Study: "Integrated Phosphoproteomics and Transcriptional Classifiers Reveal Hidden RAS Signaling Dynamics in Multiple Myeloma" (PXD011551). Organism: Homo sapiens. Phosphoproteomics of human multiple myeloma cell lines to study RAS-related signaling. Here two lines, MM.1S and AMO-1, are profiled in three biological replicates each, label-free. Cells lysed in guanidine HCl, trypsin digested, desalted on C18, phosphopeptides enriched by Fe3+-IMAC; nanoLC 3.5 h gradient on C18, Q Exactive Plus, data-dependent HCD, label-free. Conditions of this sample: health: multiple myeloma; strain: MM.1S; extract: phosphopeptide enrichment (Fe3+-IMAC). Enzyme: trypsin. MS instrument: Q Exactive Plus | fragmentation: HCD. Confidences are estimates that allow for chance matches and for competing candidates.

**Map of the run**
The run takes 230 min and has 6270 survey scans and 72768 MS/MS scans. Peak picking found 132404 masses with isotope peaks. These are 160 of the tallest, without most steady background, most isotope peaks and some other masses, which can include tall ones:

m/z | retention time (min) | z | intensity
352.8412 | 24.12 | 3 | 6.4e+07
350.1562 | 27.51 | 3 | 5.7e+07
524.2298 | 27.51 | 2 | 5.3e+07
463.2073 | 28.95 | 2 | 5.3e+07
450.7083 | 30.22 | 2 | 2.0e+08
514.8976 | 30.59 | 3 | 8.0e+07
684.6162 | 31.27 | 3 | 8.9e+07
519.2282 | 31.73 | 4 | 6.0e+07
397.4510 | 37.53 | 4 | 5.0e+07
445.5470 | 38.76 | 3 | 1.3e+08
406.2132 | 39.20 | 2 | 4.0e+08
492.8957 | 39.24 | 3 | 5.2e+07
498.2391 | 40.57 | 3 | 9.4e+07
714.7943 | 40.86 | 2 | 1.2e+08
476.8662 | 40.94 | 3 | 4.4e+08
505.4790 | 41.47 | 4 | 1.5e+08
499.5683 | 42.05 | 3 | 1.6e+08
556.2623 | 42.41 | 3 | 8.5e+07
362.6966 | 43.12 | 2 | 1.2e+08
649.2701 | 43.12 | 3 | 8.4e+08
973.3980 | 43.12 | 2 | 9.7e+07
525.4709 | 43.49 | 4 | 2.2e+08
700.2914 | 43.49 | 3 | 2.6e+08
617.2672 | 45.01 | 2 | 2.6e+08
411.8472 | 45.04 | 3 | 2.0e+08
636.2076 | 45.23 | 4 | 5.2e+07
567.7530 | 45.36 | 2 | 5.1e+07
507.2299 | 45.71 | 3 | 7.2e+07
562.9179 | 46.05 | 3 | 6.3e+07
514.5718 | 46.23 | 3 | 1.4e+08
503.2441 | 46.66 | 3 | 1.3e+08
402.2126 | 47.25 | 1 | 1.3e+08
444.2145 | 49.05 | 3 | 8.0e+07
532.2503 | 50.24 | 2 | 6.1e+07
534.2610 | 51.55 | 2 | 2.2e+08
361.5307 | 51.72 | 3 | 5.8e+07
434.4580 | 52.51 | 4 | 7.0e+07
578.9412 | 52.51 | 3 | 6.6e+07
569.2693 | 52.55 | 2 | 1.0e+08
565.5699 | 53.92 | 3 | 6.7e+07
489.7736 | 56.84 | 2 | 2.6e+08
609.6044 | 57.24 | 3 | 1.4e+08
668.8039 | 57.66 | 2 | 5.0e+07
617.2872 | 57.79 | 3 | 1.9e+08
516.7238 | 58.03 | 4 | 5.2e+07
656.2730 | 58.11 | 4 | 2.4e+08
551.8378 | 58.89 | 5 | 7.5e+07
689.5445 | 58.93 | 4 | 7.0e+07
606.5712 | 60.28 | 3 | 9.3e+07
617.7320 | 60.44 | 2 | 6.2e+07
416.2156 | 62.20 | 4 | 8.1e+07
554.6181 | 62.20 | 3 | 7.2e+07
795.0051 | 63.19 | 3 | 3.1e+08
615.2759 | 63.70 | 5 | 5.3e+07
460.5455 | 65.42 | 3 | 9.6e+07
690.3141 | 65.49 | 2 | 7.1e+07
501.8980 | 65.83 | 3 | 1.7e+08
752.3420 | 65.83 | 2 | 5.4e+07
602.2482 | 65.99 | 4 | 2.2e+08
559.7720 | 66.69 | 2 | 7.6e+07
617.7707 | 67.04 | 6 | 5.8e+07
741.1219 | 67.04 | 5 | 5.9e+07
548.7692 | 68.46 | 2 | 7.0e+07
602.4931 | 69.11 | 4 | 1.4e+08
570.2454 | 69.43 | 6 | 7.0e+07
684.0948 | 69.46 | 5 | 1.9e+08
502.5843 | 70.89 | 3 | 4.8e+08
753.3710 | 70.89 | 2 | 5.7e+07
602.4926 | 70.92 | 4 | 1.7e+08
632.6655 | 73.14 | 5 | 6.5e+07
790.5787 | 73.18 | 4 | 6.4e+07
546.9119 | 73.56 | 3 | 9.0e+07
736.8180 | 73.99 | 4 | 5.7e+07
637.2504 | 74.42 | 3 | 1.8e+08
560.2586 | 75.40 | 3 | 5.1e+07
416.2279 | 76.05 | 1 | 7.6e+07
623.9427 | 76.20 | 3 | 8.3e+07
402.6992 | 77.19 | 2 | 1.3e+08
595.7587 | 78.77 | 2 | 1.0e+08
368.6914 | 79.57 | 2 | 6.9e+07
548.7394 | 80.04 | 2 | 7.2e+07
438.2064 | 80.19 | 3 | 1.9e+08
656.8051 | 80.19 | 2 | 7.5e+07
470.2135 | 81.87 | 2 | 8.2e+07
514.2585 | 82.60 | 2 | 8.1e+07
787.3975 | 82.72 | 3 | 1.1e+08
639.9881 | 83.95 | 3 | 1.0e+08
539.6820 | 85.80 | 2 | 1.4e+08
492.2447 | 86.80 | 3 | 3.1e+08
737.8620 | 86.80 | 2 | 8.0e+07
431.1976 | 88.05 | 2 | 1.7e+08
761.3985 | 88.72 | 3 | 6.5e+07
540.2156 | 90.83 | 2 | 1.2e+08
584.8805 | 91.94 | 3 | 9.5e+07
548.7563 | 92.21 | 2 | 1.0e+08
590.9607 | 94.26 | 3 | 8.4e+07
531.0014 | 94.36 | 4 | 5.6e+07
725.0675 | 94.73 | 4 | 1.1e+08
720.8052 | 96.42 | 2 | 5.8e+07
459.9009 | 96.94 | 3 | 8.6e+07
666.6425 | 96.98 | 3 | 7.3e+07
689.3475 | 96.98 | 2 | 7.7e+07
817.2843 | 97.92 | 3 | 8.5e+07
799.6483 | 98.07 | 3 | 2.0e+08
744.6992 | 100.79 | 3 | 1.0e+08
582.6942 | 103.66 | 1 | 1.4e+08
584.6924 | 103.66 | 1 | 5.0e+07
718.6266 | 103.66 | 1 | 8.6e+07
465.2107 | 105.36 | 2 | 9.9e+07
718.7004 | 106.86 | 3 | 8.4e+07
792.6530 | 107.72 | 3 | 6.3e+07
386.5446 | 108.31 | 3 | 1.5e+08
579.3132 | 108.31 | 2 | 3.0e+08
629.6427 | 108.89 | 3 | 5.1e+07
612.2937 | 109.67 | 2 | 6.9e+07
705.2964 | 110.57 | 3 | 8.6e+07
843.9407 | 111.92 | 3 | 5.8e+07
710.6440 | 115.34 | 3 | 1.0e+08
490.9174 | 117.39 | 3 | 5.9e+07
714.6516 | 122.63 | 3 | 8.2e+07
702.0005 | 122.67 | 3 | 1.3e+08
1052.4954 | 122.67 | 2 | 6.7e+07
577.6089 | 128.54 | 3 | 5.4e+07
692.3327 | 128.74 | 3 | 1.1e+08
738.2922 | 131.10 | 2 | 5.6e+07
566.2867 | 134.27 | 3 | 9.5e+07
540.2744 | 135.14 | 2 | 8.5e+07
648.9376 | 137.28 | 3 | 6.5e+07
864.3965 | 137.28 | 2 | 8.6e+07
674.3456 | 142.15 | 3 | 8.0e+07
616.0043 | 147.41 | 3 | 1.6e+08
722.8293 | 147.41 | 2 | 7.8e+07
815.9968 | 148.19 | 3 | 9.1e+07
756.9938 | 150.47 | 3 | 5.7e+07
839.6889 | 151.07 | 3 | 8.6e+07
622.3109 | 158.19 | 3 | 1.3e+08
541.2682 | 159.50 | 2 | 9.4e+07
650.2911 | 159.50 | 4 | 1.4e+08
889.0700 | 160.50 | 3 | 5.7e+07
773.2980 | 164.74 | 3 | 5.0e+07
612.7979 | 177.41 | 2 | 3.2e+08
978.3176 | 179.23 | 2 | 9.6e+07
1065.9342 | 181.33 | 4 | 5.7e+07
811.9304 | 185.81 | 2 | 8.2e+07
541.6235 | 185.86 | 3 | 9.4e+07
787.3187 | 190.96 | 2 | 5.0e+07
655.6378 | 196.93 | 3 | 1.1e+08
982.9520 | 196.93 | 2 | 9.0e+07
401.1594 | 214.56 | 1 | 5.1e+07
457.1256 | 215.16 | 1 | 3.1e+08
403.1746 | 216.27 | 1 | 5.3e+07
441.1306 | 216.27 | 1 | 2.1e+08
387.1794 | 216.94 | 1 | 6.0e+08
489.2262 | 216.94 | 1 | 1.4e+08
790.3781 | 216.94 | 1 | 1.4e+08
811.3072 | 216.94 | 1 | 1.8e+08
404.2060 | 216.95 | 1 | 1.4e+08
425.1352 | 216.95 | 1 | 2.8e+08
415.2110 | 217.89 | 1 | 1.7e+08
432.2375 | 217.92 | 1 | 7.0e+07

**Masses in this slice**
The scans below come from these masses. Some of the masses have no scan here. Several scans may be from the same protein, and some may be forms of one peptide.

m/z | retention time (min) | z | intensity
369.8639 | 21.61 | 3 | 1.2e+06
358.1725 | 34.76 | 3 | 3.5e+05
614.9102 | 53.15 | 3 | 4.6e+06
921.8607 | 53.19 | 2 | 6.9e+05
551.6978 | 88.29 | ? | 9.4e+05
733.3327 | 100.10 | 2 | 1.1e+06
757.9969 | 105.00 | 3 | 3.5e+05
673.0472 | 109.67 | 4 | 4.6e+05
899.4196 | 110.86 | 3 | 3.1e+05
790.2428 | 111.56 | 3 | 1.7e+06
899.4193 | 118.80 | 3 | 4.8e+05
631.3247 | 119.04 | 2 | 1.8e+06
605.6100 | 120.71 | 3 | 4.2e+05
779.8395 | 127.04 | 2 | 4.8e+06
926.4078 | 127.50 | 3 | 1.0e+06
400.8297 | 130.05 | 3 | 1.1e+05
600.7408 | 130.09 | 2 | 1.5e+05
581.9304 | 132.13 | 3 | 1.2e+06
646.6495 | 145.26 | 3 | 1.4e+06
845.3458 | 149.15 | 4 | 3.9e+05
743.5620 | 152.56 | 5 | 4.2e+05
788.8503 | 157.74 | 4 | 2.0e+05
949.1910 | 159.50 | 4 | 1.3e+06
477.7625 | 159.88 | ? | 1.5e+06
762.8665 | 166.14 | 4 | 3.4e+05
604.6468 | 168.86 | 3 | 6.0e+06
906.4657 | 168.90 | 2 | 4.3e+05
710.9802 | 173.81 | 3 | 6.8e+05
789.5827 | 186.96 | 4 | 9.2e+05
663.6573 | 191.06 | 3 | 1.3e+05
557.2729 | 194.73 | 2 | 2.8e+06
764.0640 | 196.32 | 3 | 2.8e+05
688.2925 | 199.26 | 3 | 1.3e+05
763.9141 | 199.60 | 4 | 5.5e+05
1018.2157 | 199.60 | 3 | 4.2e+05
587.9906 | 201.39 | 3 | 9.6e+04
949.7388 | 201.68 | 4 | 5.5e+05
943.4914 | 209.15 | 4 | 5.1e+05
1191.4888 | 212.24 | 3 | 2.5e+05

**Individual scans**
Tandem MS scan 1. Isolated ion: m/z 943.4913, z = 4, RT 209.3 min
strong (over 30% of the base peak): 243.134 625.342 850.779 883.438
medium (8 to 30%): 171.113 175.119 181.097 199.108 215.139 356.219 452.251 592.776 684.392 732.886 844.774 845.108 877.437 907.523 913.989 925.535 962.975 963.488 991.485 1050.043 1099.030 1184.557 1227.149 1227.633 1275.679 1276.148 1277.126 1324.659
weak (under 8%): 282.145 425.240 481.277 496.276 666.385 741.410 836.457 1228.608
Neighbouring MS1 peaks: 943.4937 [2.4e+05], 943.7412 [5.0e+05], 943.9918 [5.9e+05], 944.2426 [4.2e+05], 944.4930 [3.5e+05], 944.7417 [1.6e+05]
Top candidate: LELASLGLGAPTPPSGLSQGPTSWLRPPPTS(ph)PGPQAR [moderate, 80%]; else LELASLGLGAPTPPSGLSQGPTSWLRPPPT(ph)SPGPQAR [very low, 10%]
The peaks do not settle the modification site.
Ions assigned for the leading candidate:
m/z 883.438: y25^3
m/z 625.342: y6
m/z 243.134: b2
m/z 991.485: y18^2
m/z 171.113: internal LG
m/z 199.108: internal PT
m/z 356.219: b3
m/z 215.139: a2
m/z 962.975: y17^2
m/z 181.097: internal PT-H2O
m/z 1324.659: y25^2
m/z 925.535: b10
m/z 913.989: y17-H3PO4^2
m/z 175.119: y1
m/z 592.776: y11^2
m/z 1099.030: y20^2
m/z 1050.043: y20-H3PO4^2
m/z 684.392: b7
m/z 907.523: b10-H2O
m/z 452.251: internal PPSGL
m/z 666.385: b7-H2O
m/z 282.145: internal PPS
m/z 496.276: b5-H2O

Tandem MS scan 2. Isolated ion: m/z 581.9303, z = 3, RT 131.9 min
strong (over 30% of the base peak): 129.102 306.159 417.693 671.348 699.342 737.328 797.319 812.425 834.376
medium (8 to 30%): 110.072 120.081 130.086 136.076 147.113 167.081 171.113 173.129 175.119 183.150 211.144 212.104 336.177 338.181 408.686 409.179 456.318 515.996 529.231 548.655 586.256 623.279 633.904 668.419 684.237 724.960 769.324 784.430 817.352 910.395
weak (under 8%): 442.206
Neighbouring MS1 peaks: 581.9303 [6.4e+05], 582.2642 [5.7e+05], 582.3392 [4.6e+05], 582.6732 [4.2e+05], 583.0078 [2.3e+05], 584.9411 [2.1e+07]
Top candidate: RSES(ph)SGILPNTTDMR [low, 45%]; else RS(ph)ESSGILPNTTDMR [very low, 35%]; else RSESS(ph)GILPNTTDMR [very low, 20%]
The peaks do not settle the modification site.
Ions assigned for the leading candidate:
m/z 834.376: y7
m/z 306.159: y2
m/z 797.319: b7
m/z 699.342: b7-H3PO4
m/z 417.693: y7^2
m/z 812.425: b8-H3PO4
m/z 737.328: y6
m/z 684.237: b6
m/z 586.256: b6-H3PO4
m/z 623.279: y5
m/z 175.119: y1
m/z 769.324: a7
m/z 212.104: internal PN
m/z 183.150: internal LP-CO
m/z 408.686: y7-H2O^2
m/z 409.179: y7-NH3^2
m/z 171.113: internal GI
m/z 910.395: b8
m/z 211.144: internal LP
m/z 529.231: b5-H3PO4
m/z 817.352: y7-NH3
m/z 442.206: b4-H3PO4

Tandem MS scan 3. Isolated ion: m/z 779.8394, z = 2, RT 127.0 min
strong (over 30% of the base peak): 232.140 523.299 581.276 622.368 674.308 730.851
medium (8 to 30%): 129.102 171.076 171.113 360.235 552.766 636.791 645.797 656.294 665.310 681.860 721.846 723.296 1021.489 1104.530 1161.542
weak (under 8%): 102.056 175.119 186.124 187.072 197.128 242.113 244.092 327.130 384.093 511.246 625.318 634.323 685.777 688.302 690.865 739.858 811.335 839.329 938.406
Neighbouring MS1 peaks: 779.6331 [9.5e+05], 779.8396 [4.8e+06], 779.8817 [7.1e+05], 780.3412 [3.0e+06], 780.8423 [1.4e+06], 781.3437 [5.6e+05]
Top candidate: IGEGT(ph)Y(ph)GVVYKGR [very high, 99%]
Ions assigned:
m/z 730.851: parent-H3PO4^2
m/z 581.276: y10-H3PO4^2
m/z 674.308: y12-H3PO4^2
m/z 523.299: y4
m/z 622.368: y5
m/z 232.140: y2
m/z 360.235: y3
m/z 552.766: y9-H3PO4^2
m/z 171.113: b2
m/z 1021.489: y8
m/z 1161.542: y10-H3PO4
m/z 645.797: y11-H3PO4^2
m/z 1104.530: y9-H3PO4
m/z 723.296: y12^2
m/z 175.119: y1
m/z 938.406: b9-H3PO4
m/z 244.092: internal GEG
m/z 102.056: immonium E
m/z 187.072: internal GE
m/z 186.124: internal KG
m/z 511.246: y8^2
m/z 839.329: b8-H3PO4
m/z 685.777: y11-H2O^2

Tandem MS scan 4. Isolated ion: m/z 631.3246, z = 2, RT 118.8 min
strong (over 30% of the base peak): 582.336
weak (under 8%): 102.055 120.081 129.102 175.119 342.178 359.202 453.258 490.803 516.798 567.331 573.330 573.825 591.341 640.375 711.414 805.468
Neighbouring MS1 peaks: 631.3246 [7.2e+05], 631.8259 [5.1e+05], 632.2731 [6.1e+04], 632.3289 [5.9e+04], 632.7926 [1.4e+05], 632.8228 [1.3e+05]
Top candidate: GGS(ph)LRAPALPSR [high, 90%]
Ions assigned:
m/z 582.336: parent-H3PO4^2
m/z 490.803: y9^2
m/z 175.119: y1
m/z 805.468: b9-H3PO4
m/z 711.414: y7
m/z 342.178: y3-NH3
m/z 640.375: y6
m/z 359.202: y3
m/z 453.258: b5-H3PO4

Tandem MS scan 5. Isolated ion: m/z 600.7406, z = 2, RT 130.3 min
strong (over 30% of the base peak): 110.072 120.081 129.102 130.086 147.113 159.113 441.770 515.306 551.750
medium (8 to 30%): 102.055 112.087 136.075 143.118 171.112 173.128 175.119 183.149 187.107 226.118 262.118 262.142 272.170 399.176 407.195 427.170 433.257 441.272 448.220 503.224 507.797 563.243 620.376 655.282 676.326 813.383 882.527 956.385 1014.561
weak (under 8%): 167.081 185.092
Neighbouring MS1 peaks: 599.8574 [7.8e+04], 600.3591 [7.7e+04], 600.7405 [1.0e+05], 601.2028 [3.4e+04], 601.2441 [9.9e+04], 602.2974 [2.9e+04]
Top candidate: GS(ph)YHLDWDK [very high, 99%]
Ions assigned:
m/z 129.102: y1-H2O
m/z 551.750: parent-H3PO4^2
m/z 147.113: y1
m/z 110.072: immonium H
m/z 130.086: y1-NH3
m/z 448.220: y3
m/z 427.170: b4-H3PO4
m/z 813.383: y6
m/z 655.282: b6-H3PO4
m/z 136.075: immonium Y
m/z 407.195: y6^2
m/z 676.326: y5
m/z 956.385: b8-H3PO4
m/z 563.243: y4
m/z 262.142: y2

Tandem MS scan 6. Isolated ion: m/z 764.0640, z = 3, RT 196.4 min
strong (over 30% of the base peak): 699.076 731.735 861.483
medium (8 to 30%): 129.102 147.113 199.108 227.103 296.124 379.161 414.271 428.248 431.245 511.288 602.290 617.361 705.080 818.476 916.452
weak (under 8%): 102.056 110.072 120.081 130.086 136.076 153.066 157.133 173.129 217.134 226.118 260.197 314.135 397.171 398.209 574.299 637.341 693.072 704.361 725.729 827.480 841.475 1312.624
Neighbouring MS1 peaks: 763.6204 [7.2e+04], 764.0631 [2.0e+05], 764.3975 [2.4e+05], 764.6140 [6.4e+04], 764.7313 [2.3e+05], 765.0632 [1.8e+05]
Top candidate: DKAIT(ph)PPLPESTVPFSNGVLK [high, 90%]
Ions assigned:
m/z 861.483: y8
m/z 431.245: y8^2
m/z 227.103: b2-NH3
m/z 818.476: b8-H3PO4
m/z 916.452: b8
m/z 129.102: y1-H2O
m/z 428.248: b4
m/z 617.361: y6
m/z 511.288: b5-H3PO4
m/z 147.113: y1
m/z 296.124: internal PES-H2O
m/z 602.290: internal PFSNGV
m/z 130.086: y1-NH3
m/z 1312.624: b12-H2O
m/z 226.118: b2-H2O
m/z 260.197: y2
m/z 120.081: immonium F
m/z 102.056: immonium E
m/z 314.135: internal PES

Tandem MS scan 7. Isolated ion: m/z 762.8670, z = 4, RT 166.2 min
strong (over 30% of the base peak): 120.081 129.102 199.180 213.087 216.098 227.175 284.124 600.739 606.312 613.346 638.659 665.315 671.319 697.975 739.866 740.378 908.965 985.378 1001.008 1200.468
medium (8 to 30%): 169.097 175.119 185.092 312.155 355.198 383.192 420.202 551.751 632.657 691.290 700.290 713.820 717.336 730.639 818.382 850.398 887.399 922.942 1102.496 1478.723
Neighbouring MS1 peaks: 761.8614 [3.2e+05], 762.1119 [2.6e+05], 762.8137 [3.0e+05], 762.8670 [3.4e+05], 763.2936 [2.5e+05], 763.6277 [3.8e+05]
Top candidate: VDS(ph)VPDVSPAPSPAGIPHGSQTIGNHFQR via the M+1 peak [very low, 30%]; else VDSVPDVS(ph)PAPSPAGIPHGSQTIGNHFQR via the M+1 peak [very low, 30%]
The peaks do not settle the modification site.
Ions assigned for the leading candidate:
m/z 284.124: b3-H3PO4
m/z 739.866: y13^2
m/z 120.081: immonium F
m/z 908.965: y17^2
m/z 1001.008: y19^2
m/z 606.312: y17^3
m/z 175.119: y1
m/z 383.192: b4-H3PO4
m/z 1478.723: y13
m/z 312.155: internal VPD
m/z 355.198: internal VSPA

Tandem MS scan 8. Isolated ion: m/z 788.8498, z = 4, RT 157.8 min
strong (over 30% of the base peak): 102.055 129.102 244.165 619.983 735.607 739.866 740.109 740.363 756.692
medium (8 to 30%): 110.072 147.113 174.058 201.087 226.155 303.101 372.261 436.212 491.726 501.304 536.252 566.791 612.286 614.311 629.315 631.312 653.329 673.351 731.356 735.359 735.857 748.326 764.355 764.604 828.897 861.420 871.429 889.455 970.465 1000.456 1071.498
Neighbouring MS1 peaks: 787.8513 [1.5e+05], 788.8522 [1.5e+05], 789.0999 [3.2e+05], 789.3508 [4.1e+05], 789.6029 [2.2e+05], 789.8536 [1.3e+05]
Top candidate: QTRPFSATKDELAELS(ph)EAES(ph)EGDEKPK [high, 90%]
Ions assigned:
m/z 129.102: y1-H2O
m/z 244.165: y2
m/z 102.055: immonium E
m/z 673.351: y6
m/z 501.304: y4
m/z 764.604: parent-H3PO4^4 iso1
m/z 1000.456: y9-H3PO4
m/z 889.455: b8
m/z 764.355: parent-H3PO4^4
m/z 372.261: y3
m/z 436.212: y8-H3PO4^2
m/z 147.113: y1
m/z 566.791: b10^2
m/z 226.155: y2-H2O
m/z 1071.498: y10-H3PO4
m/z 631.312: b11^2
m/z 536.252: y10-H3PO4^2

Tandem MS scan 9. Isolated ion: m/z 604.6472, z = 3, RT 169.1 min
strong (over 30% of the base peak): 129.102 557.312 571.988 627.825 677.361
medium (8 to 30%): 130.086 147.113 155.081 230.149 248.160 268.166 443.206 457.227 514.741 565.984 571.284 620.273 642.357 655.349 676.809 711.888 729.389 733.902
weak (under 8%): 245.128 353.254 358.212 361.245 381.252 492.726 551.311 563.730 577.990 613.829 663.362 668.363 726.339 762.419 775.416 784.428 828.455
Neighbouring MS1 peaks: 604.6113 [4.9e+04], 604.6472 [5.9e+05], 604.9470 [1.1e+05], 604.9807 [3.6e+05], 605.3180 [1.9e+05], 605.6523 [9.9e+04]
Top candidate: STS(ph)RDRLDDIIVLTK [low, 40%]; else S(ph)TSRDRLDDIIVLTK [very low, 35%]; else ST(ph)SRDRLDDIIVLTK [very low, 20%]
The peaks do not settle the modification site.
Ions assigned for the leading candidate:
m/z 571.988: parent-H3PO4^3
m/z 677.361: b12-H3PO4^2
m/z 627.825: b11-H3PO4^2
m/z 129.102: y1-H2O
m/z 147.113: y1
m/z 248.160: y2
m/z 733.902: b13-H3PO4^2
m/z 514.741: b9-H3PO4^2
m/z 130.086: y1-NH3
m/z 571.284: b10-H3PO4^2
m/z 457.227: b8-H3PO4^2
m/z 642.357: y11-NH3^2
m/z 620.273: b10^2
m/z 230.149: y2-H2O
m/z 676.809: b11^2
m/z 361.245: y3
m/z 784.428: b14-H3PO4^2
m/z 563.730: b9^2
m/z 726.339: b12^2

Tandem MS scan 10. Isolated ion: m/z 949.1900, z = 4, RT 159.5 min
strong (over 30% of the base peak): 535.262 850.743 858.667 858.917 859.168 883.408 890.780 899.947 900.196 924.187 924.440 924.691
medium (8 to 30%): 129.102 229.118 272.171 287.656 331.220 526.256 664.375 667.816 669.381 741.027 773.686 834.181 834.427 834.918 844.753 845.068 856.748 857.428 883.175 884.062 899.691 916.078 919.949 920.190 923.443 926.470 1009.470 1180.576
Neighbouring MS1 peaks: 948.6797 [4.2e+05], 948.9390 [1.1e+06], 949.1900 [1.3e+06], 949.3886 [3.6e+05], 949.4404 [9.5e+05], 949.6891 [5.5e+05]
Top candidate: FDPLLRDS(ph)PGRPVPVATETSSMHGANET(ph)PSGRPR via the M+2 peak [very low, 30%]; else FDPLLRDS(ph)PGRPVPVATETSS(ph)MHGANETPSGRPR via the M+2 peak [very low, 10%]; else FDPLLRDS(ph)PGRPVPVATETS(ph)SMHGANETPSGRPR via the M+2 peak [very low, 10%]
The peaks do not settle the modification site.
Ions assigned for the leading candidate:
m/z 924.440: parent-H3PO4^4 iso1
m/z 924.691: parent-H3PO4^4 iso2
m/z 924.187: parent-H3PO4^4
m/z 926.470: b8-H3PO4
m/z 667.816: b11^2
m/z 669.381: y6
m/z 1180.576: y23-H3PO4^2
m/z 923.443: y26^3
m/z 272.171: y2

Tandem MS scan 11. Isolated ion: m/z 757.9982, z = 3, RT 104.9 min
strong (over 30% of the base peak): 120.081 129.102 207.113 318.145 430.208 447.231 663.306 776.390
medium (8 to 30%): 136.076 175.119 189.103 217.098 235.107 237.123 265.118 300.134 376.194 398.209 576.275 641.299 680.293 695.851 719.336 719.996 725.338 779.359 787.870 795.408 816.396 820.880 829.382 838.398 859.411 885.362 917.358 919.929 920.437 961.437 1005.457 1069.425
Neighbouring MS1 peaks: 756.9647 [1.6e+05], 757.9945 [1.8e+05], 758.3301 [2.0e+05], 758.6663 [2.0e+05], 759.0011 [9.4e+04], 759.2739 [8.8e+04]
Top candidate: FSTYTS(ph)DKDENKLSEASGGR [high, 95%]
Ions assigned:
m/z 663.306: y7
m/z 120.081: immonium F
m/z 776.390: y8
m/z 430.208: y5-NH3
m/z 318.145: b3-H2O
m/z 207.113: a2
m/z 447.231: y5
m/z 136.076: immonium Y
m/z 576.275: y6
m/z 235.107: b2
m/z 237.123: internal TY-CO
m/z 838.398: y16-H3PO4^2
m/z 787.870: y15-H3PO4^2
m/z 376.194: y4
m/z 725.338: parent-H3PO4^3
m/z 695.851: y13^2
m/z 175.119: y1
m/z 920.437: y17-H3PO4^2 iso1
m/z 217.098: b2-H2O
m/z 265.118: internal TY
m/z 919.929: y17-H3PO4^2

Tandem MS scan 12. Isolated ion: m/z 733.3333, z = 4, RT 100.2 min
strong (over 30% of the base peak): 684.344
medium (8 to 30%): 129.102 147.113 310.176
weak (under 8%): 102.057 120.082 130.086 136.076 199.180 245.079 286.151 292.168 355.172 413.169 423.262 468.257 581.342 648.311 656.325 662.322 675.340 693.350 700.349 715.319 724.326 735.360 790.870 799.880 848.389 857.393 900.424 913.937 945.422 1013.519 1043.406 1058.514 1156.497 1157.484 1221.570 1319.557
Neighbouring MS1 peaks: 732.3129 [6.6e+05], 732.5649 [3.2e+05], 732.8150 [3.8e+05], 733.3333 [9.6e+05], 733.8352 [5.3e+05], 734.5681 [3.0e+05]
Top candidate: S(ph)RTSSFTEQLDEGTPNRENASTHASK [very low, 25%]; else SRTS(ph)SFTEQLDEGTPNRENASTHASK [very low, 25%]; else SRTSS(ph)FTEQLDEGTPNRENASTHASK [very low, 20%]; else SRT(ph)SSFTEQLDEGTPNRENASTHASK [very low, 10%]
The peaks do not settle the modification site.
Ions assigned for the leading candidate:
m/z 129.102: y1-H2O
m/z 147.113: y1
m/z 857.393: y16^2
m/z 130.086: y1-NH3
m/z 656.325: y12^2
m/z 286.151: internal RE
m/z 735.360: y14^2
m/z 799.880: y15^2
m/z 913.937: y17^2
m/z 245.079: internal DE
m/z 848.389: y16-H2O^2
m/z 648.311: b6-H3PO4
m/z 120.082: immonium F
m/z 790.870: y15-H2O^2

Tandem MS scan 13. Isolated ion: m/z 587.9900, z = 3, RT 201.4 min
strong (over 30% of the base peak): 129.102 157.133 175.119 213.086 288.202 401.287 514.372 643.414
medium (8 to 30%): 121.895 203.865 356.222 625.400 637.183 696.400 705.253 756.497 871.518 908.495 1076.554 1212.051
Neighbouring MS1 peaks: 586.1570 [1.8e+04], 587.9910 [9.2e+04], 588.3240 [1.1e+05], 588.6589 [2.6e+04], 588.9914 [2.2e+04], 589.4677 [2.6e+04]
Top candidate: ALKGLGSS(ph)PDLELLLR [low, 60%]; else ALKGLGS(ph)SPDLELLLR [low, 40%]
The peaks do not settle the modification site.
Ions assigned for the leading candidate:
m/z 514.372: y4
m/z 643.414: y5
m/z 401.287: y3
m/z 213.086: internal PD
m/z 288.202: y2
m/z 175.119: y1
m/z 157.133: a2
m/z 871.518: y7
m/z 756.497: y6
m/z 696.400: b8-H3PO4
m/z 625.400: y5-H2O

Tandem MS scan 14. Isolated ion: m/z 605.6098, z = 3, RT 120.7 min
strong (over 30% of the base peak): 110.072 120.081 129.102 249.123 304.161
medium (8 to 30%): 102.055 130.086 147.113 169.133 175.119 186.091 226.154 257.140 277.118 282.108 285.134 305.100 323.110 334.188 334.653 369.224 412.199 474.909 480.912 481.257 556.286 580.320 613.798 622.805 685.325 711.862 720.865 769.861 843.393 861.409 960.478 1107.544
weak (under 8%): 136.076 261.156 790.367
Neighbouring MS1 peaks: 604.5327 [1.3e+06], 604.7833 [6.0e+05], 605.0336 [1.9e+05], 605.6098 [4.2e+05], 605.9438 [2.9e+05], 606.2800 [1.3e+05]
Top candidate: FEPVHFVASS(ph)SKDER [very low, 35%]; else FEPVHFVASSS(ph)KDER [very low, 30%]; else FEPVHFVAS(ph)SSKDER [very low, 30%]
The peaks do not settle the modification site.
Ions assigned for the leading candidate:
m/z 120.081: immonium F
m/z 249.123: a2
m/z 304.161: y2
m/z 110.072: immonium H
m/z 277.118: b2
m/z 175.119: y1
m/z 622.805: y11-H3PO4^2
m/z 861.409: y8-H3PO4
m/z 102.055: immonium E
m/z 720.865: y13-H3PO4^2
m/z 285.134: internal HF
m/z 334.188: internal PVH
m/z 481.257: internal PVHF
m/z 960.478: y9-H3PO4
m/z 1107.544: y10-H3PO4
m/z 769.861: y13^2
m/z 580.320: internal PVHFV
m/z 257.140: internal HF-CO
m/z 790.367: y7-H3PO4

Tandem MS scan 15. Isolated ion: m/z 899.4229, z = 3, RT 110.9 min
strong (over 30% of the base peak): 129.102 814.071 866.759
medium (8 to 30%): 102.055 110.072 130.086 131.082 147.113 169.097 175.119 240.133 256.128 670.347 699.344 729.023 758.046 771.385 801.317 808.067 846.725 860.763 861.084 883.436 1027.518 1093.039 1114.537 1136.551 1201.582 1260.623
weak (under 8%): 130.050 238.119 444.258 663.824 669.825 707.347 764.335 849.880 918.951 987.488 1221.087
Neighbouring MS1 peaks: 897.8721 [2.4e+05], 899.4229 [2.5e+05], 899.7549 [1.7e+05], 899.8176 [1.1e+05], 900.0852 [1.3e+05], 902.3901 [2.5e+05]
Top candidate: SAPASPNHAGVLSAHSSGAQTPES(ph)LSR [low, 55%]; else SAPASPNHAGVLSAHSSGAQTPESLS(ph)R [low, 45%]
The peaks do not settle the modification site.
Ions assigned for the leading candidate:
m/z 866.759: parent-H3PO4^3
m/z 256.128: b3
m/z 110.072: immonium H
m/z 1093.039: y22-H3PO4^2
m/z 1114.537: y11-H3PO4
m/z 1201.582: y12-H3PO4
m/z 670.347: y6-H3PO4
m/z 240.133: internal APA
m/z 169.097: internal AP
m/z 102.055: immonium E
m/z 846.725: y25^3
m/z 1136.551: y23-H3PO4^2
m/z 771.385: y7-H3PO4
m/z 131.082: a2
m/z 175.119: y1
m/z 699.344: b15^2
m/z 883.436: y18-H3PO4^2
m/z 1260.623: b14
m/z 1027.518: y10-H3PO4
m/z 987.488: y20-H3PO4^2
m/z 669.825: y13-H3PO4^2
m/z 1221.087: y24^2
m/z 444.258: y4-H3PO4
m/z 918.951: y19-H3PO4^2
m/z 238.119: b3-H2O

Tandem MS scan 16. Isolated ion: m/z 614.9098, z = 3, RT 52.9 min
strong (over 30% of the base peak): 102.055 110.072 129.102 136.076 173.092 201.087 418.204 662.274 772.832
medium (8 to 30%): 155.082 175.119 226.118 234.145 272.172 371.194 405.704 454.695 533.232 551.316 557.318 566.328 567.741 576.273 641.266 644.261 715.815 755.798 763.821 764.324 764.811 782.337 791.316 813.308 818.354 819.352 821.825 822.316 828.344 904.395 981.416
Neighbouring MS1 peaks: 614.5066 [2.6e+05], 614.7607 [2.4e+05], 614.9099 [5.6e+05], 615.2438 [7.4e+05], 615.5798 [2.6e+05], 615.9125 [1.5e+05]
Top candidate: AENGERS(ph)DLEEDNER [very high, 99%]
Ions assigned:
m/z 173.092: a2
m/z 772.832: y13-H3PO4^2
m/z 201.087: b2
m/z 102.055: immonium E
m/z 662.274: y5
m/z 418.204: y3
m/z 175.119: y1
m/z 715.815: y12-H3PO4^2
m/z 533.232: y4
m/z 791.316: y6
m/z 821.825: y13^2
m/z 813.308: y13-NH3^2
m/z 904.395: y7
m/z 755.798: y12-H2O^2
m/z 644.261: y5-H2O

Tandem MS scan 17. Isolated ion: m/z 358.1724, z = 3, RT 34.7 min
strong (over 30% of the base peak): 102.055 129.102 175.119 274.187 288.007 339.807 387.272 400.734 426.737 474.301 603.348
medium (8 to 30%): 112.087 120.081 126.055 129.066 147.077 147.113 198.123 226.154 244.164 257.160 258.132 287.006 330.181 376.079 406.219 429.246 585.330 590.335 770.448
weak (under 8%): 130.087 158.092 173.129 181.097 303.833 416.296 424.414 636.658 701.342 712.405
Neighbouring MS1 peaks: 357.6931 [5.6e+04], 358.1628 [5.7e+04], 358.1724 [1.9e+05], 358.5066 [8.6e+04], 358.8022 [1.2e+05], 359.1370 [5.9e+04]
Top candidate: SSS(ph)KESLVR [moderate, 80%]; else SS(ph)SKESLVR [very low, 10%]; else S(ph)SSKESLVR [very low, 5%]
The peaks do not settle the modification site.
Ions assigned for the leading candidate:
m/z 175.119: y1
m/z 274.187: y2
m/z 474.301: y4
m/z 603.348: y5
m/z 400.734: y7-H3PO4^2
m/z 387.272: y3
m/z 102.055: immonium E
m/z 147.077: a2
m/z 112.087: immonium R-NH3
m/z 585.330: y5-H2O
m/z 257.160: y2-NH3
m/z 158.092: y1-NH3
m/z 701.342: b7-H3PO4

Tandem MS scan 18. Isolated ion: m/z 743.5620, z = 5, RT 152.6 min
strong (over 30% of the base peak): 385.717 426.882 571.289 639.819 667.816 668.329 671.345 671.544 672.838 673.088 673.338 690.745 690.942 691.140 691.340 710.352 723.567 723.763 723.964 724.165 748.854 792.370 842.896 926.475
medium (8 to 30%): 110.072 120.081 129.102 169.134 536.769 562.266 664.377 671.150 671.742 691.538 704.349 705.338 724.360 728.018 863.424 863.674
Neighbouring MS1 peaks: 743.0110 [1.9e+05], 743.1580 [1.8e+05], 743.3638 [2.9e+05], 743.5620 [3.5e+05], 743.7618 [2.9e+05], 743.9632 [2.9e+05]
Top candidate: FDPLLRDS(ph)PGRPVPVATETSSMHGANETPSGRPR via the M+2 peak [high, 90%]
Ions assigned:
m/z 690.942: y32^5 iso1
m/z 723.964: parent-H3PO4^5 iso2
m/z 723.763: parent-H3PO4^5 iso1
m/z 691.140: y32^5 iso2
m/z 571.289: y11^2
m/z 639.819: y12^2
m/z 724.165: parent-H3PO4^5 iso3
m/z 690.745: y32^5
m/z 385.717: y7^2
m/z 691.340: y32^5 iso3
m/z 710.352: b19^3
m/z 723.567: parent-H3PO4^5
m/z 792.370: y15^2
m/z 426.882: y12^3
m/z 842.896: y16^2
m/z 748.854: y14^2
m/z 667.816: b11^2
m/z 926.475: b8-H3PO4
m/z 110.072: immonium H
m/z 120.081: immonium F
m/z 728.018: y21^3
m/z 562.266: y16^3
m/z 705.338: y13^2

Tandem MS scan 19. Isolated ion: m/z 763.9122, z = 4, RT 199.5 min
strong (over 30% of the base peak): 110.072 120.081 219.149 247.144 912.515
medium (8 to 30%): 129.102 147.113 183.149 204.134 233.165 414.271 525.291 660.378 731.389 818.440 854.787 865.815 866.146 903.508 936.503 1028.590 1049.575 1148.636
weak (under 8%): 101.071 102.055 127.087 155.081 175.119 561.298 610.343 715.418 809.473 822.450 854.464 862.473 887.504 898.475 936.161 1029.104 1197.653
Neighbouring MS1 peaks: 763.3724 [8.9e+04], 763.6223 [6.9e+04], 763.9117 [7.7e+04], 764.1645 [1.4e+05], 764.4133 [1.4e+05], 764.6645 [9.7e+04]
Top candidate: VFIDQNLS(ph)PGKGVVSLVAVHPSTVNPLGK [high, 90%]
Ions assigned:
m/z 219.149: a2
m/z 120.081: immonium F
m/z 247.144: b2
m/z 912.515: y9
m/z 110.072: immonium H
m/z 129.102: y1-H2O
m/z 204.134: y2
m/z 414.271: y4
m/z 525.291: y10^2
m/z 1049.575: y10
m/z 936.503: y27^3 iso1
m/z 147.113: y1
m/z 1028.590: y21^2
m/z 1148.636: y11
m/z 898.475: y26^3
m/z 127.087: internal PG-CO
m/z 809.473: y16^2
m/z 610.343: y12^2
m/z 155.081: internal PG
m/z 101.071: immonium Q
m/z 936.161: y27^3

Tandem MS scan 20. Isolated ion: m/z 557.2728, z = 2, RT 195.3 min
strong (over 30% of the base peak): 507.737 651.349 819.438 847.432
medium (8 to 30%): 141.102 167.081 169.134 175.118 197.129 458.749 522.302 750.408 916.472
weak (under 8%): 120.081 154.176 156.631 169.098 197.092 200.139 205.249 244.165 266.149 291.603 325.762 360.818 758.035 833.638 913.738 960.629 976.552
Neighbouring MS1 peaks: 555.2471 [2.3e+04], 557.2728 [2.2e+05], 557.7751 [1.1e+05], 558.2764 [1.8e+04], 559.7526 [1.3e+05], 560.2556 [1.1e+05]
Top candidate: VPS(ph)VESLFR [very high, 99%]
Ions assigned:
m/z 819.438: y7-H3PO4
m/z 507.737: y8^2
m/z 651.349: y5
m/z 522.302: y4
m/z 169.134: a2
m/z 750.408: y6
m/z 175.118: y1
m/z 458.749: y8-H3PO4^2
m/z 197.129: b2
m/z 266.149: b3-H3PO4
m/z 120.081: immonium F

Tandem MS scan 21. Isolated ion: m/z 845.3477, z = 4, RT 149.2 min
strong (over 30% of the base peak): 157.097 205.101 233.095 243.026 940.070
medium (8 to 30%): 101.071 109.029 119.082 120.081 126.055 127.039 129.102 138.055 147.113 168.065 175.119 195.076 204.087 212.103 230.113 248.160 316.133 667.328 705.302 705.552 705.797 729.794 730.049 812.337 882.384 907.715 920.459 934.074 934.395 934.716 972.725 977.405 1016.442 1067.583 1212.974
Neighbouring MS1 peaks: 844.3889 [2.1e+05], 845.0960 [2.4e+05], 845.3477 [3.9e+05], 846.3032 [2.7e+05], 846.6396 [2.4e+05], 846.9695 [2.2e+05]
Top candidate: TMTQPPEGC(cam)RDQDMDS(ph)DRAYQYQEFTK via the M+1 peak [very low, 30%]; else TMT(ph)QPPEGC(cam)RDQDMDSDRAYQYQEFTK via the M+1 peak [very low, 15%]; else TMTQPPEGC(cam)RDQDMDSDRAY(ph)QYQEFTK via the M+1 peak [very low, 5%]; else TMTQPPEGC(cam)RDQDMDSDRAYQY(ph)QEFTK via the M+1 peak [very low, 5%]
The peaks do not settle the modification site.
Ions assigned for the leading candidate:
m/z 205.101: a2
m/z 233.095: b2
m/z 129.102: y1-H2O
m/z 972.725: y23^3
m/z 147.113: y1
m/z 101.071: immonium Q
m/z 248.160: y2
m/z 120.081: immonium F
m/z 316.133: b3-H2O
m/z 667.328: y10^2
m/z 882.384: y14-H3PO4^2

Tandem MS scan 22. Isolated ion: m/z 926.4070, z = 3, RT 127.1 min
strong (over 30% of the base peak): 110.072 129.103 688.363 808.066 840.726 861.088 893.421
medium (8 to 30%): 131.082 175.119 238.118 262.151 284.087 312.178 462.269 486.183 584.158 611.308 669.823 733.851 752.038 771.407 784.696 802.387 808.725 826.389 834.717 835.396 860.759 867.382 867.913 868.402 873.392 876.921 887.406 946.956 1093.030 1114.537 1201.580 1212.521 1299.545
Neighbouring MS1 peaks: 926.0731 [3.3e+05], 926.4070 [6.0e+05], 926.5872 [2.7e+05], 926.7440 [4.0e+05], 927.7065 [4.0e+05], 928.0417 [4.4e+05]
Top candidate: SAPAS(ph)PNHAGVLSAHSSGAQT(ph)PESLSR via the M+1 peak [low, 50%]; else S(ph)APASPNHAGVLSAHSSGAQT(ph)PESLSR via the M+1 peak [very low, 30%]; else SAPAS(ph)PN(deam)HAGVLSAHSSGAQT(ph)PESLSR [very low, 5%]
Ions assigned for the leading candidate:
m/z 688.363: y6
m/z 893.421: parent-H3PO4^3
m/z 110.072: immonium H
m/z 238.118: b3-H2O
m/z 175.119: y1
m/z 1201.580: y12-H3PO4
m/z 131.082: a2
m/z 462.269: y4
m/z 771.407: y7-H3PO4
m/z 1093.030: y22-H3PO4^2
m/z 669.823: y13-H3PO4^2
m/z 262.151: y2
m/z 1114.537: y11-H3PO4
m/z 1299.545: y12
m/z 1212.521: y11
m/z 733.851: b16-H3PO4^2

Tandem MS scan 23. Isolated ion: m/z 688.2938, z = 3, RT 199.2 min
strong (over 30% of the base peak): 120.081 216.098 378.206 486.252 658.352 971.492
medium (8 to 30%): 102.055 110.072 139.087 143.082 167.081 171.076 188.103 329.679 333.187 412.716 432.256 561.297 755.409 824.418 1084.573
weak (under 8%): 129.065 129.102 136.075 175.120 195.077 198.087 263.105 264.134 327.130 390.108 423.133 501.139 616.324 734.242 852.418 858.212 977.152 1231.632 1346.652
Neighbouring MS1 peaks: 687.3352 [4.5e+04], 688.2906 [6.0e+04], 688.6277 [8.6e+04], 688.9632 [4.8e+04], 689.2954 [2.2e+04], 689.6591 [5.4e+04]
Top candidate: NTENC(cam)DFLFS(ph)PPEVTGR [very high, 99%]
Ions assigned:
m/z 658.352: y6
m/z 120.081: immonium F
m/z 971.492: y9-H3PO4
m/z 378.206: y7^2
m/z 486.252: y9-H3PO4^2
m/z 216.098: b2
m/z 1084.573: y10-H3PO4
m/z 755.409: y7
m/z 412.716: y8-H3PO4^2
m/z 432.256: y4
m/z 824.418: y8-H3PO4
m/z 333.187: y3
m/z 329.679: y6^2
m/z 561.297: y5
m/z 102.055: immonium E
m/z 188.103: a2
m/z 198.087: b2-H2O
m/z 734.242: b6
m/z 327.130: b3-H2O
m/z 423.133: internal C(cam)DF
m/z 175.120: y1
m/z 390.108: internal NC(cam)D
m/z 616.324: y11-H3PO4^2
m/z 263.105: internal DF

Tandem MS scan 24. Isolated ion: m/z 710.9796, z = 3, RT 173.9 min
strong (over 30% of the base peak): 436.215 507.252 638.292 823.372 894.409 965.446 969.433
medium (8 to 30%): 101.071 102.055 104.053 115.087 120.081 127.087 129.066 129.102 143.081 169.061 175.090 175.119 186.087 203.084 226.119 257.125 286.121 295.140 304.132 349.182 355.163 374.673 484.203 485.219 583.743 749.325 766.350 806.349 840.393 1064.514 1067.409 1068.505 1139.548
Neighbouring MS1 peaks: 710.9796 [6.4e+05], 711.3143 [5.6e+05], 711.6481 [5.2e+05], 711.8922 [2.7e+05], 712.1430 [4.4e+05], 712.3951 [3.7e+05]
Top candidate: AMTLS(ph)PQEEVAAGQMASSSR [very high, 98%]
Ions assigned:
m/z 823.372: y8
m/z 507.252: y5
m/z 638.292: y6
m/z 894.409: y9
m/z 436.215: y4
m/z 965.446: y10
m/z 969.433: b9-H3PO4
m/z 766.350: y7
m/z 1067.409: b9
m/z 102.055: immonium E
m/z 186.087: internal GQ
m/z 175.119: y1
m/z 175.090: a2
m/z 203.084: b2
m/z 349.182: y3
m/z 1068.505: b10-H3PO4
m/z 840.393: b8-H3PO4
m/z 129.066: internal AG
m/z 143.081: internal AA
m/z 104.053: immonium M
m/z 374.673: y7-H2O^2
m/z 257.125: internal AGQ
m/z 484.203: internal PQEE
m/z 806.349: y8-NH3
m/z 101.071: immonium Q
m/z 115.087: internal AA-CO
m/z 226.119: internal PQ
m/z 286.121: b3-H2O
m/z 304.132: b3
m/z 749.325: y7-NH3
m/z 355.163: internal PQE
m/z 1064.514: y11
m/z 1139.548: b11-H3PO4

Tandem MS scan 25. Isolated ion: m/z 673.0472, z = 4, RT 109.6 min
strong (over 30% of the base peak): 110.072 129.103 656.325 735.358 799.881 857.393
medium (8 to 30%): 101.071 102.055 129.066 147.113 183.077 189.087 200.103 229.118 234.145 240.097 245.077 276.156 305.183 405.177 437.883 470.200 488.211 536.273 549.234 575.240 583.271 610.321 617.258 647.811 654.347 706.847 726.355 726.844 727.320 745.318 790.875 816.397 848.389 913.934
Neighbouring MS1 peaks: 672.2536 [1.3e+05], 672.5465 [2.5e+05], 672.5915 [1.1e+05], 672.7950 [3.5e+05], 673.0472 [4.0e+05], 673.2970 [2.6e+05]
Top candidate: TSS(ph)FTEQLDEGTPNRENASTHASK via the M+2 peak [moderate, 70%]; else TSSFT(ph)EQLDEGTPNRENASTHASK via the M+2 peak [very low, 15%]; else TS(ph)SFTEQLDEGTPNRENASTHASK via the M+2 peak [very low, 5%]
The peaks do not settle the modification site.
Ions assigned for the leading candidate:
m/z 656.325: y12^2
m/z 735.358: y14^2
m/z 857.393: y16^2
m/z 110.072: immonium H
m/z 799.881: y15^2
m/z 129.103: y1-H2O
m/z 102.055: immonium E
m/z 305.183: y3
m/z 147.113: y1
m/z 790.875: y15-H2O^2
m/z 245.077: internal DE
m/z 913.934: y17^2
m/z 647.811: y12-NH3^2
m/z 726.844: y14-NH3^2
m/z 189.087: b2
m/z 848.389: y16-H2O^2
m/z 726.355: y14-H2O^2
m/z 101.071: immonium Q
m/z 405.177: b4-H3PO4
m/z 234.145: y2
m/z 706.847: y13^2
m/z 229.118: internal LD
m/z 437.883: y12^3

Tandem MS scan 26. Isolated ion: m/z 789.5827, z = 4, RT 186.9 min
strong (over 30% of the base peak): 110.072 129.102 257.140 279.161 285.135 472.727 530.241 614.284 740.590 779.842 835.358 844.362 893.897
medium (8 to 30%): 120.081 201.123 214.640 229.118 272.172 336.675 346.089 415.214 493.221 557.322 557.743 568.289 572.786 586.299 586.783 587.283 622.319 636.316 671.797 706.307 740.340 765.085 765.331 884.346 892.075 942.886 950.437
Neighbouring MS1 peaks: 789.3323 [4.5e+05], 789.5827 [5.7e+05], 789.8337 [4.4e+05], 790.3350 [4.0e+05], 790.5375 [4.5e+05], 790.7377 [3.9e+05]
Top candidate: no reliable match

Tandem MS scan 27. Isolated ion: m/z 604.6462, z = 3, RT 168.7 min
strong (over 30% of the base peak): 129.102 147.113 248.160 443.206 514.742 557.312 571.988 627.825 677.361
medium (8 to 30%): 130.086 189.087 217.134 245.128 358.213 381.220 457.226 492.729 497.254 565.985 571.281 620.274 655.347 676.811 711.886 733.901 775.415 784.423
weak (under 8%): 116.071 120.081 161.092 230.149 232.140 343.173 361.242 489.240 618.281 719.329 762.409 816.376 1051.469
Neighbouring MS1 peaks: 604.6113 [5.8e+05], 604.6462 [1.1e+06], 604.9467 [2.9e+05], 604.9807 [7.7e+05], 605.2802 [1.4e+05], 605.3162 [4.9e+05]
Top candidate: STS(ph)RDRLDDIIVLTK [high, 85%]; else S(ph)TSRDRLDDIIVLTK [very low, 10%]
The peaks do not settle the modification site.
Ions assigned for the leading candidate:
m/z 571.988: parent-H3PO4^3
m/z 677.361: b12-H3PO4^2
m/z 627.825: b11-H3PO4^2
m/z 248.160: y2
m/z 147.113: y1
m/z 514.742: b9-H3PO4^2
m/z 129.102: y1-H2O
m/z 733.901: b13-H3PO4^2
m/z 130.086: y1-NH3
m/z 571.281: b10-H3PO4^2
m/z 620.274: b10^2
m/z 676.811: b11^2
m/z 784.423: b14-H3PO4^2
m/z 457.226: b8-H3PO4^2
m/z 189.087: b2
m/z 230.149: y2-H2O
m/z 361.242: y3
m/z 343.173: b6-H3PO4^2
m/z 161.092: a2
m/z 116.071: y2-NH3^2

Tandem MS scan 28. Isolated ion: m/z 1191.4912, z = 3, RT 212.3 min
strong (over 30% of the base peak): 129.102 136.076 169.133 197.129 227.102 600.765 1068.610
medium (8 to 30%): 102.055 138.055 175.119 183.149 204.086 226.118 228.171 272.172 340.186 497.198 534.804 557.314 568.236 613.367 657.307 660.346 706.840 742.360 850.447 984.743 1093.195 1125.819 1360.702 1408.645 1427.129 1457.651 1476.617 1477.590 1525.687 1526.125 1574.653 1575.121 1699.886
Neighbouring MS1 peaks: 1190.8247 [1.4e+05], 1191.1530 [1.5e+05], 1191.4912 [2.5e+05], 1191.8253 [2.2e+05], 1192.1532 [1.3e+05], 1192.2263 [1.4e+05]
Top candidate: unknown

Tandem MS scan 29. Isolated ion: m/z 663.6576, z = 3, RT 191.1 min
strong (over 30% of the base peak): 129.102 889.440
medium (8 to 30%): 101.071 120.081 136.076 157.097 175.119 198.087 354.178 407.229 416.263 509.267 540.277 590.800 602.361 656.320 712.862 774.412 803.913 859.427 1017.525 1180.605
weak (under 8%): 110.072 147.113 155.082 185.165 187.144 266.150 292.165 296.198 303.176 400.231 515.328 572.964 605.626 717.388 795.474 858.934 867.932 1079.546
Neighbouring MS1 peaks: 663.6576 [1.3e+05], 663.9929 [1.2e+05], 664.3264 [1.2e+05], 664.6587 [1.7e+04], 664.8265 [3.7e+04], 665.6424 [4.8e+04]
Top candidate: GVQS(ph)LLMYKDGDSVLQR [very high, 99%]
Ions assigned:
m/z 129.102: a2
m/z 889.440: y8
m/z 590.800: y10^2
m/z 602.361: y5
m/z 712.862: y12^2
m/z 774.412: y7
m/z 175.119: y1
m/z 803.913: y14-H3PO4^2
m/z 509.267: y9^2
m/z 416.263: y3
m/z 1180.605: y10
m/z 157.097: b2
m/z 656.320: y11^2
m/z 101.071: immonium Q
m/z 136.076: immonium Y
m/z 354.178: b4-H3PO4
m/z 1017.525: y9
m/z 292.165: internal YK
m/z 858.934: b16-H3PO4^2
m/z 303.176: y2
m/z 717.388: y6
m/z 515.328: y4

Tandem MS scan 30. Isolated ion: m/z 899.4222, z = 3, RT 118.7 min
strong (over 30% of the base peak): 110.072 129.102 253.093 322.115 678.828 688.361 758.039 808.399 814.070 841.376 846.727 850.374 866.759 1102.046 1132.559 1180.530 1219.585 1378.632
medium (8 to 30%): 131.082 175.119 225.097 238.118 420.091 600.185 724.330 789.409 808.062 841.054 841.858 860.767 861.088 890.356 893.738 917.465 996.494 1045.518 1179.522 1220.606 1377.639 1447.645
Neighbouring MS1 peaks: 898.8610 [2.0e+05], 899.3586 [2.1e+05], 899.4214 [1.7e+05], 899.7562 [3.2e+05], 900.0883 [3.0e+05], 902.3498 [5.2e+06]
Top candidate: SAPAS(ph)PNHAGVLSAHSSGAQTPESLSR [moderate, 65%]; else S(ph)APASPNHAGVLSAHSSGAQTPESLSR [very low, 20%]
The peaks do not settle the modification site.
Ions assigned for the leading candidate:
m/z 110.072: immonium H
m/z 846.727: y25^3
m/z 866.759: parent-H3PO4^3
m/z 1219.585: y12
m/z 688.361: y6
m/z 678.828: y13^2
m/z 1132.559: y11
m/z 1102.046: y22^2
m/z 1220.606: y25-H3PO4^2
m/z 175.119: y1
m/z 789.409: y7
m/z 238.118: b3-H2O
m/z 996.494: y20^2
m/z 917.465: y8
m/z 1045.518: y10
m/z 131.082: a2
m/z 893.738: parent-NH3^3

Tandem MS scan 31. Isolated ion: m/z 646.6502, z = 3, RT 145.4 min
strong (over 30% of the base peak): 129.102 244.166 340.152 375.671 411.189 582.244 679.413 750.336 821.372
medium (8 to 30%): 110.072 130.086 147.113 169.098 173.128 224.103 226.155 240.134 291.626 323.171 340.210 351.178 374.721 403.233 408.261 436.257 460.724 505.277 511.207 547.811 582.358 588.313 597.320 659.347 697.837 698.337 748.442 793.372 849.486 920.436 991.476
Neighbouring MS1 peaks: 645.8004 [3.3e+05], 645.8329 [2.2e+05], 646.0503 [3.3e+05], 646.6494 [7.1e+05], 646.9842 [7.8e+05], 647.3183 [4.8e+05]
Top candidate: HGGVC(cam)APAAVATS(ph)PPGAIPK [very high, 98%]
Ions assigned:
m/z 244.166: y2
m/z 821.372: b9
m/z 679.413: y7
m/z 582.244: b6
m/z 340.152: b7^2
m/z 375.671: b8^2
m/z 750.336: b8
m/z 411.189: b9^2
m/z 129.102: y1-H2O
m/z 436.257: internal PPGAI
m/z 147.113: y1
m/z 920.436: b10
m/z 374.721: y8-H3PO4^2
m/z 226.155: y2-H2O
m/z 291.626: b6^2
m/z 582.358: y6
m/z 323.171: internal PPGA
m/z 991.476: b11
m/z 240.134: internal APA
m/z 110.072: immonium H
m/z 849.486: y9-H3PO4
m/z 460.724: b10^2
m/z 351.178: b4
m/z 511.207: b5
m/z 130.086: y1-NH3
m/z 748.442: y8-H3PO4
m/z 169.098: internal AP
m/z 340.210: y7^2
m/z 793.372: a9

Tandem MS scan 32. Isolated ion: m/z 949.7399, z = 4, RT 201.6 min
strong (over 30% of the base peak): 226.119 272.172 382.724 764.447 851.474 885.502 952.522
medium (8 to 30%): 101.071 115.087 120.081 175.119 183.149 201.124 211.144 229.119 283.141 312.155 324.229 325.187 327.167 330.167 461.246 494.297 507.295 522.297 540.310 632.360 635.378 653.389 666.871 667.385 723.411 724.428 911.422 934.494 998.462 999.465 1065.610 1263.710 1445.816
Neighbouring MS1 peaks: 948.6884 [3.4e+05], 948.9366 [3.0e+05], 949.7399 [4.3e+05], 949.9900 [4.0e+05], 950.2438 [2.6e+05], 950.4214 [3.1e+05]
Top candidate: EVTPILAQTQSSGPQTSTTPQVLS(ph)PTITSPPNALPR via the M+1 peak [high, 85%]
Ions assigned:
m/z 764.447: y7
m/z 952.522: y9
m/z 382.724: y7^2
m/z 226.119: internal PQ
m/z 885.502: y17-H3PO4^2
m/z 851.474: y8
m/z 272.172: y2
m/z 325.187: internal PQV
m/z 183.149: internal PI-CO
m/z 312.155: b3-H2O
m/z 229.119: b2
m/z 201.124: a2
m/z 1065.610: y10
m/z 667.385: y6
m/z 211.144: internal PI
m/z 1263.710: y12
m/z 653.389: b6
m/z 1445.816: y14-H3PO4
m/z 330.167: b3
m/z 324.229: internal PIL
m/z 101.071: immonium Q
m/z 522.297: b5-H2O
m/z 724.428: b7
m/z 723.411: y14-H3PO4^2
m/z 666.871: y13-H3PO4^2
m/z 635.378: b6-H2O
m/z 934.494: y17^2
m/z 175.119: y1
m/z 540.310: b5
m/z 632.360: y12^2
m/z 327.167: internal PQT
m/z 283.141: internal GPQ

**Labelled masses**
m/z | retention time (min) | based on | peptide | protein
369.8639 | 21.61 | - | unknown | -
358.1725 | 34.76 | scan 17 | SSS(ph)KESLVR (site uncertain) | GOLGA4
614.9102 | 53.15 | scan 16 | AENGERS(ph)DLEEDNER | ZC3H15
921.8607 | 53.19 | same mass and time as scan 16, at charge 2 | AENGERS(ph)DLEEDNER | ZC3H15
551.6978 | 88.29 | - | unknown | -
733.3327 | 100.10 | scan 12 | S(ph)RTSSFTEQLDEGTPNRENASTHASK (site uncertain) | a variant or close relative of GOLGA4
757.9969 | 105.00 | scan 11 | FSTYTS(ph)DKDENKLSEASGGR | ZC3H15
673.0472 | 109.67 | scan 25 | TSS(ph)FTEQLDEGTPNRENASTHASK via the M+2 peak (site uncertain) | a variant or close relative of GOLGA4
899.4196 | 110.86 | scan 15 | SAPASPNHAGVLSAHSSGAQTPES(ph)LSR (site uncertain) | FOXK2
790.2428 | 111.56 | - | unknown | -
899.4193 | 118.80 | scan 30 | SAPAS(ph)PNHAGVLSAHSSGAQTPESLSR (site uncertain) | FOXK2
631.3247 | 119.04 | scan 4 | GGS(ph)LRAPALPSR | DENND1C
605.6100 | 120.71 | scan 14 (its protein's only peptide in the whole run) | FEPVHFVASS(ph)SKDER (site uncertain) | NKRF (rests on one peptide)
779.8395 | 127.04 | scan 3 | IGEGT(ph)Y(ph)GVVYKGR | CDK1
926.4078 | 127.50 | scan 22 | SAPAS(ph)PNHAGVLSAHSSGAQT(ph)PESLSR via the M+1 peak (modification uncertain) | FOXK2
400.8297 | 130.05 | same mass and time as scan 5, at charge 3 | GS(ph)YHLDWDK | TACC3
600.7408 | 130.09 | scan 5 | GS(ph)YHLDWDK | TACC3
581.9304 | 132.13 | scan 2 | RSES(ph)SGILPNTTDMR (site uncertain) | AKAP1
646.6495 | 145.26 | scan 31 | HGGVC(cam)APAAVATS(ph)PPGAIPK | TACC3
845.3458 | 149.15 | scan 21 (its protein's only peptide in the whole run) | TMTQPPEGC(cam)RDQDMDS(ph)DRAYQYQEFTK via the M+1 peak (only a guess) | GPATCH2, if the peptide is right (rests on one peptide)
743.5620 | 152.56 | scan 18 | FDPLLRDS(ph)PGRPVPVATETSSMHGANETPSGRPR via the M+2 peak | TACC3
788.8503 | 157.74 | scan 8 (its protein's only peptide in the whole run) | QTRPFSATKDELAELS(ph)EAES(ph)EGDEKPK | CHD9 (rests on one peptide)
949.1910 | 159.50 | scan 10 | FDPLLRDS(ph)PGRPVPVATETSSMHGANET(ph)PSGRPR via the M+2 peak (only a guess) | TACC3, if the peptide is right
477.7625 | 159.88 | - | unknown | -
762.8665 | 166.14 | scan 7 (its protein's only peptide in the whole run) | VDS(ph)VPDVSPAPSPAGIPHGSQTIGNHFQR via the M+1 peak (only a guess) | ARID2, if the peptide is right (rests on one peptide)
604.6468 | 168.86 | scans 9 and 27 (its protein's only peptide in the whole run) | STS(ph)RDRLDDIIVLTK (site uncertain) | LYSMD3 (rests on one peptide)
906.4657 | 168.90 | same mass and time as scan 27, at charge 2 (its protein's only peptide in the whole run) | STS(ph)RDRLDDIIVLTK (site uncertain) | LYSMD3 (rests on one peptide)
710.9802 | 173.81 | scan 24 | AMTLS(ph)PQEEVAAGQMASSSR | TACC3
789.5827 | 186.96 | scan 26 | unknown | -
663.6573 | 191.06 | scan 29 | GVQS(ph)LLMYKDGDSVLQR | DENND1C
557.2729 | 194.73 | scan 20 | VPS(ph)VESLFR | GOLGA4
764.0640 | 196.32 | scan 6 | DKAIT(ph)PPLPESTVPFSNGVLK | AKAP1
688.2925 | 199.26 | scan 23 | NTENC(cam)DFLFS(ph)PPEVTGR | TACC3
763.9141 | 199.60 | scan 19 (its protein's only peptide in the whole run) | VFIDQNLS(ph)PGKGVVSLVAVHPSTVNPLGK | TFDP1 (rests on one peptide)
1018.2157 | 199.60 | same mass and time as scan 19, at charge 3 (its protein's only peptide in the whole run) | VFIDQNLS(ph)PGKGVVSLVAVHPSTVNPLGK | TFDP1 (rests on one peptide)
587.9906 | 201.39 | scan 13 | ALKGLGSS(ph)PDLELLLR (site uncertain) | SLC35C2
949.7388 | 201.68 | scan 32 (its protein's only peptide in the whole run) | EVTPILAQTQSSGPQTSTTPQVLS(ph)PTITSPPNALPR via the M+1 peak | CDC27 (rests on one peptide)
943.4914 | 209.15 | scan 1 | LELASLGLGAPTPPSGLSQGPTSWLRPPPTS(ph)PGPQAR (site uncertain) | TSC22D4
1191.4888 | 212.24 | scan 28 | unknown | -

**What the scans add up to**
- Scans 2 and 6: 2 peptides of A-kinase anchor protein 1, mitochondrial (AKAP1, Q92667). These scans cover residues 104-118 and 529-549 of its 903 residues.
- Scans 4 and 29: 2 peptides of DENN domain-containing protein 1C (DENND1C, Q8IV53). These scans cover residues 461-489 of its 801 residues.
- Scans 5, 18, 23, 24 and 31: 5 peptides of Transforming acidic coiled-coil-containing protein 3 (TACC3, Q9Y6A5). These scans cover residues 16-32, 238-257, 313-332, 401-409 and 563-596 of its 838 residues. Scan 10 may belong here too.
- Scans 11 and 16: 2 peptides of Zinc finger CCCH domain-containing protein 15 (ZC3H15, Q8WU90). These scans cover residues 355-389 of its 426 residues.
- Scans 12, 17, 20 and 25: 4 peptides of Golgin subfamily A member 4 (GOLGA4, Q13439) or of its close relatives.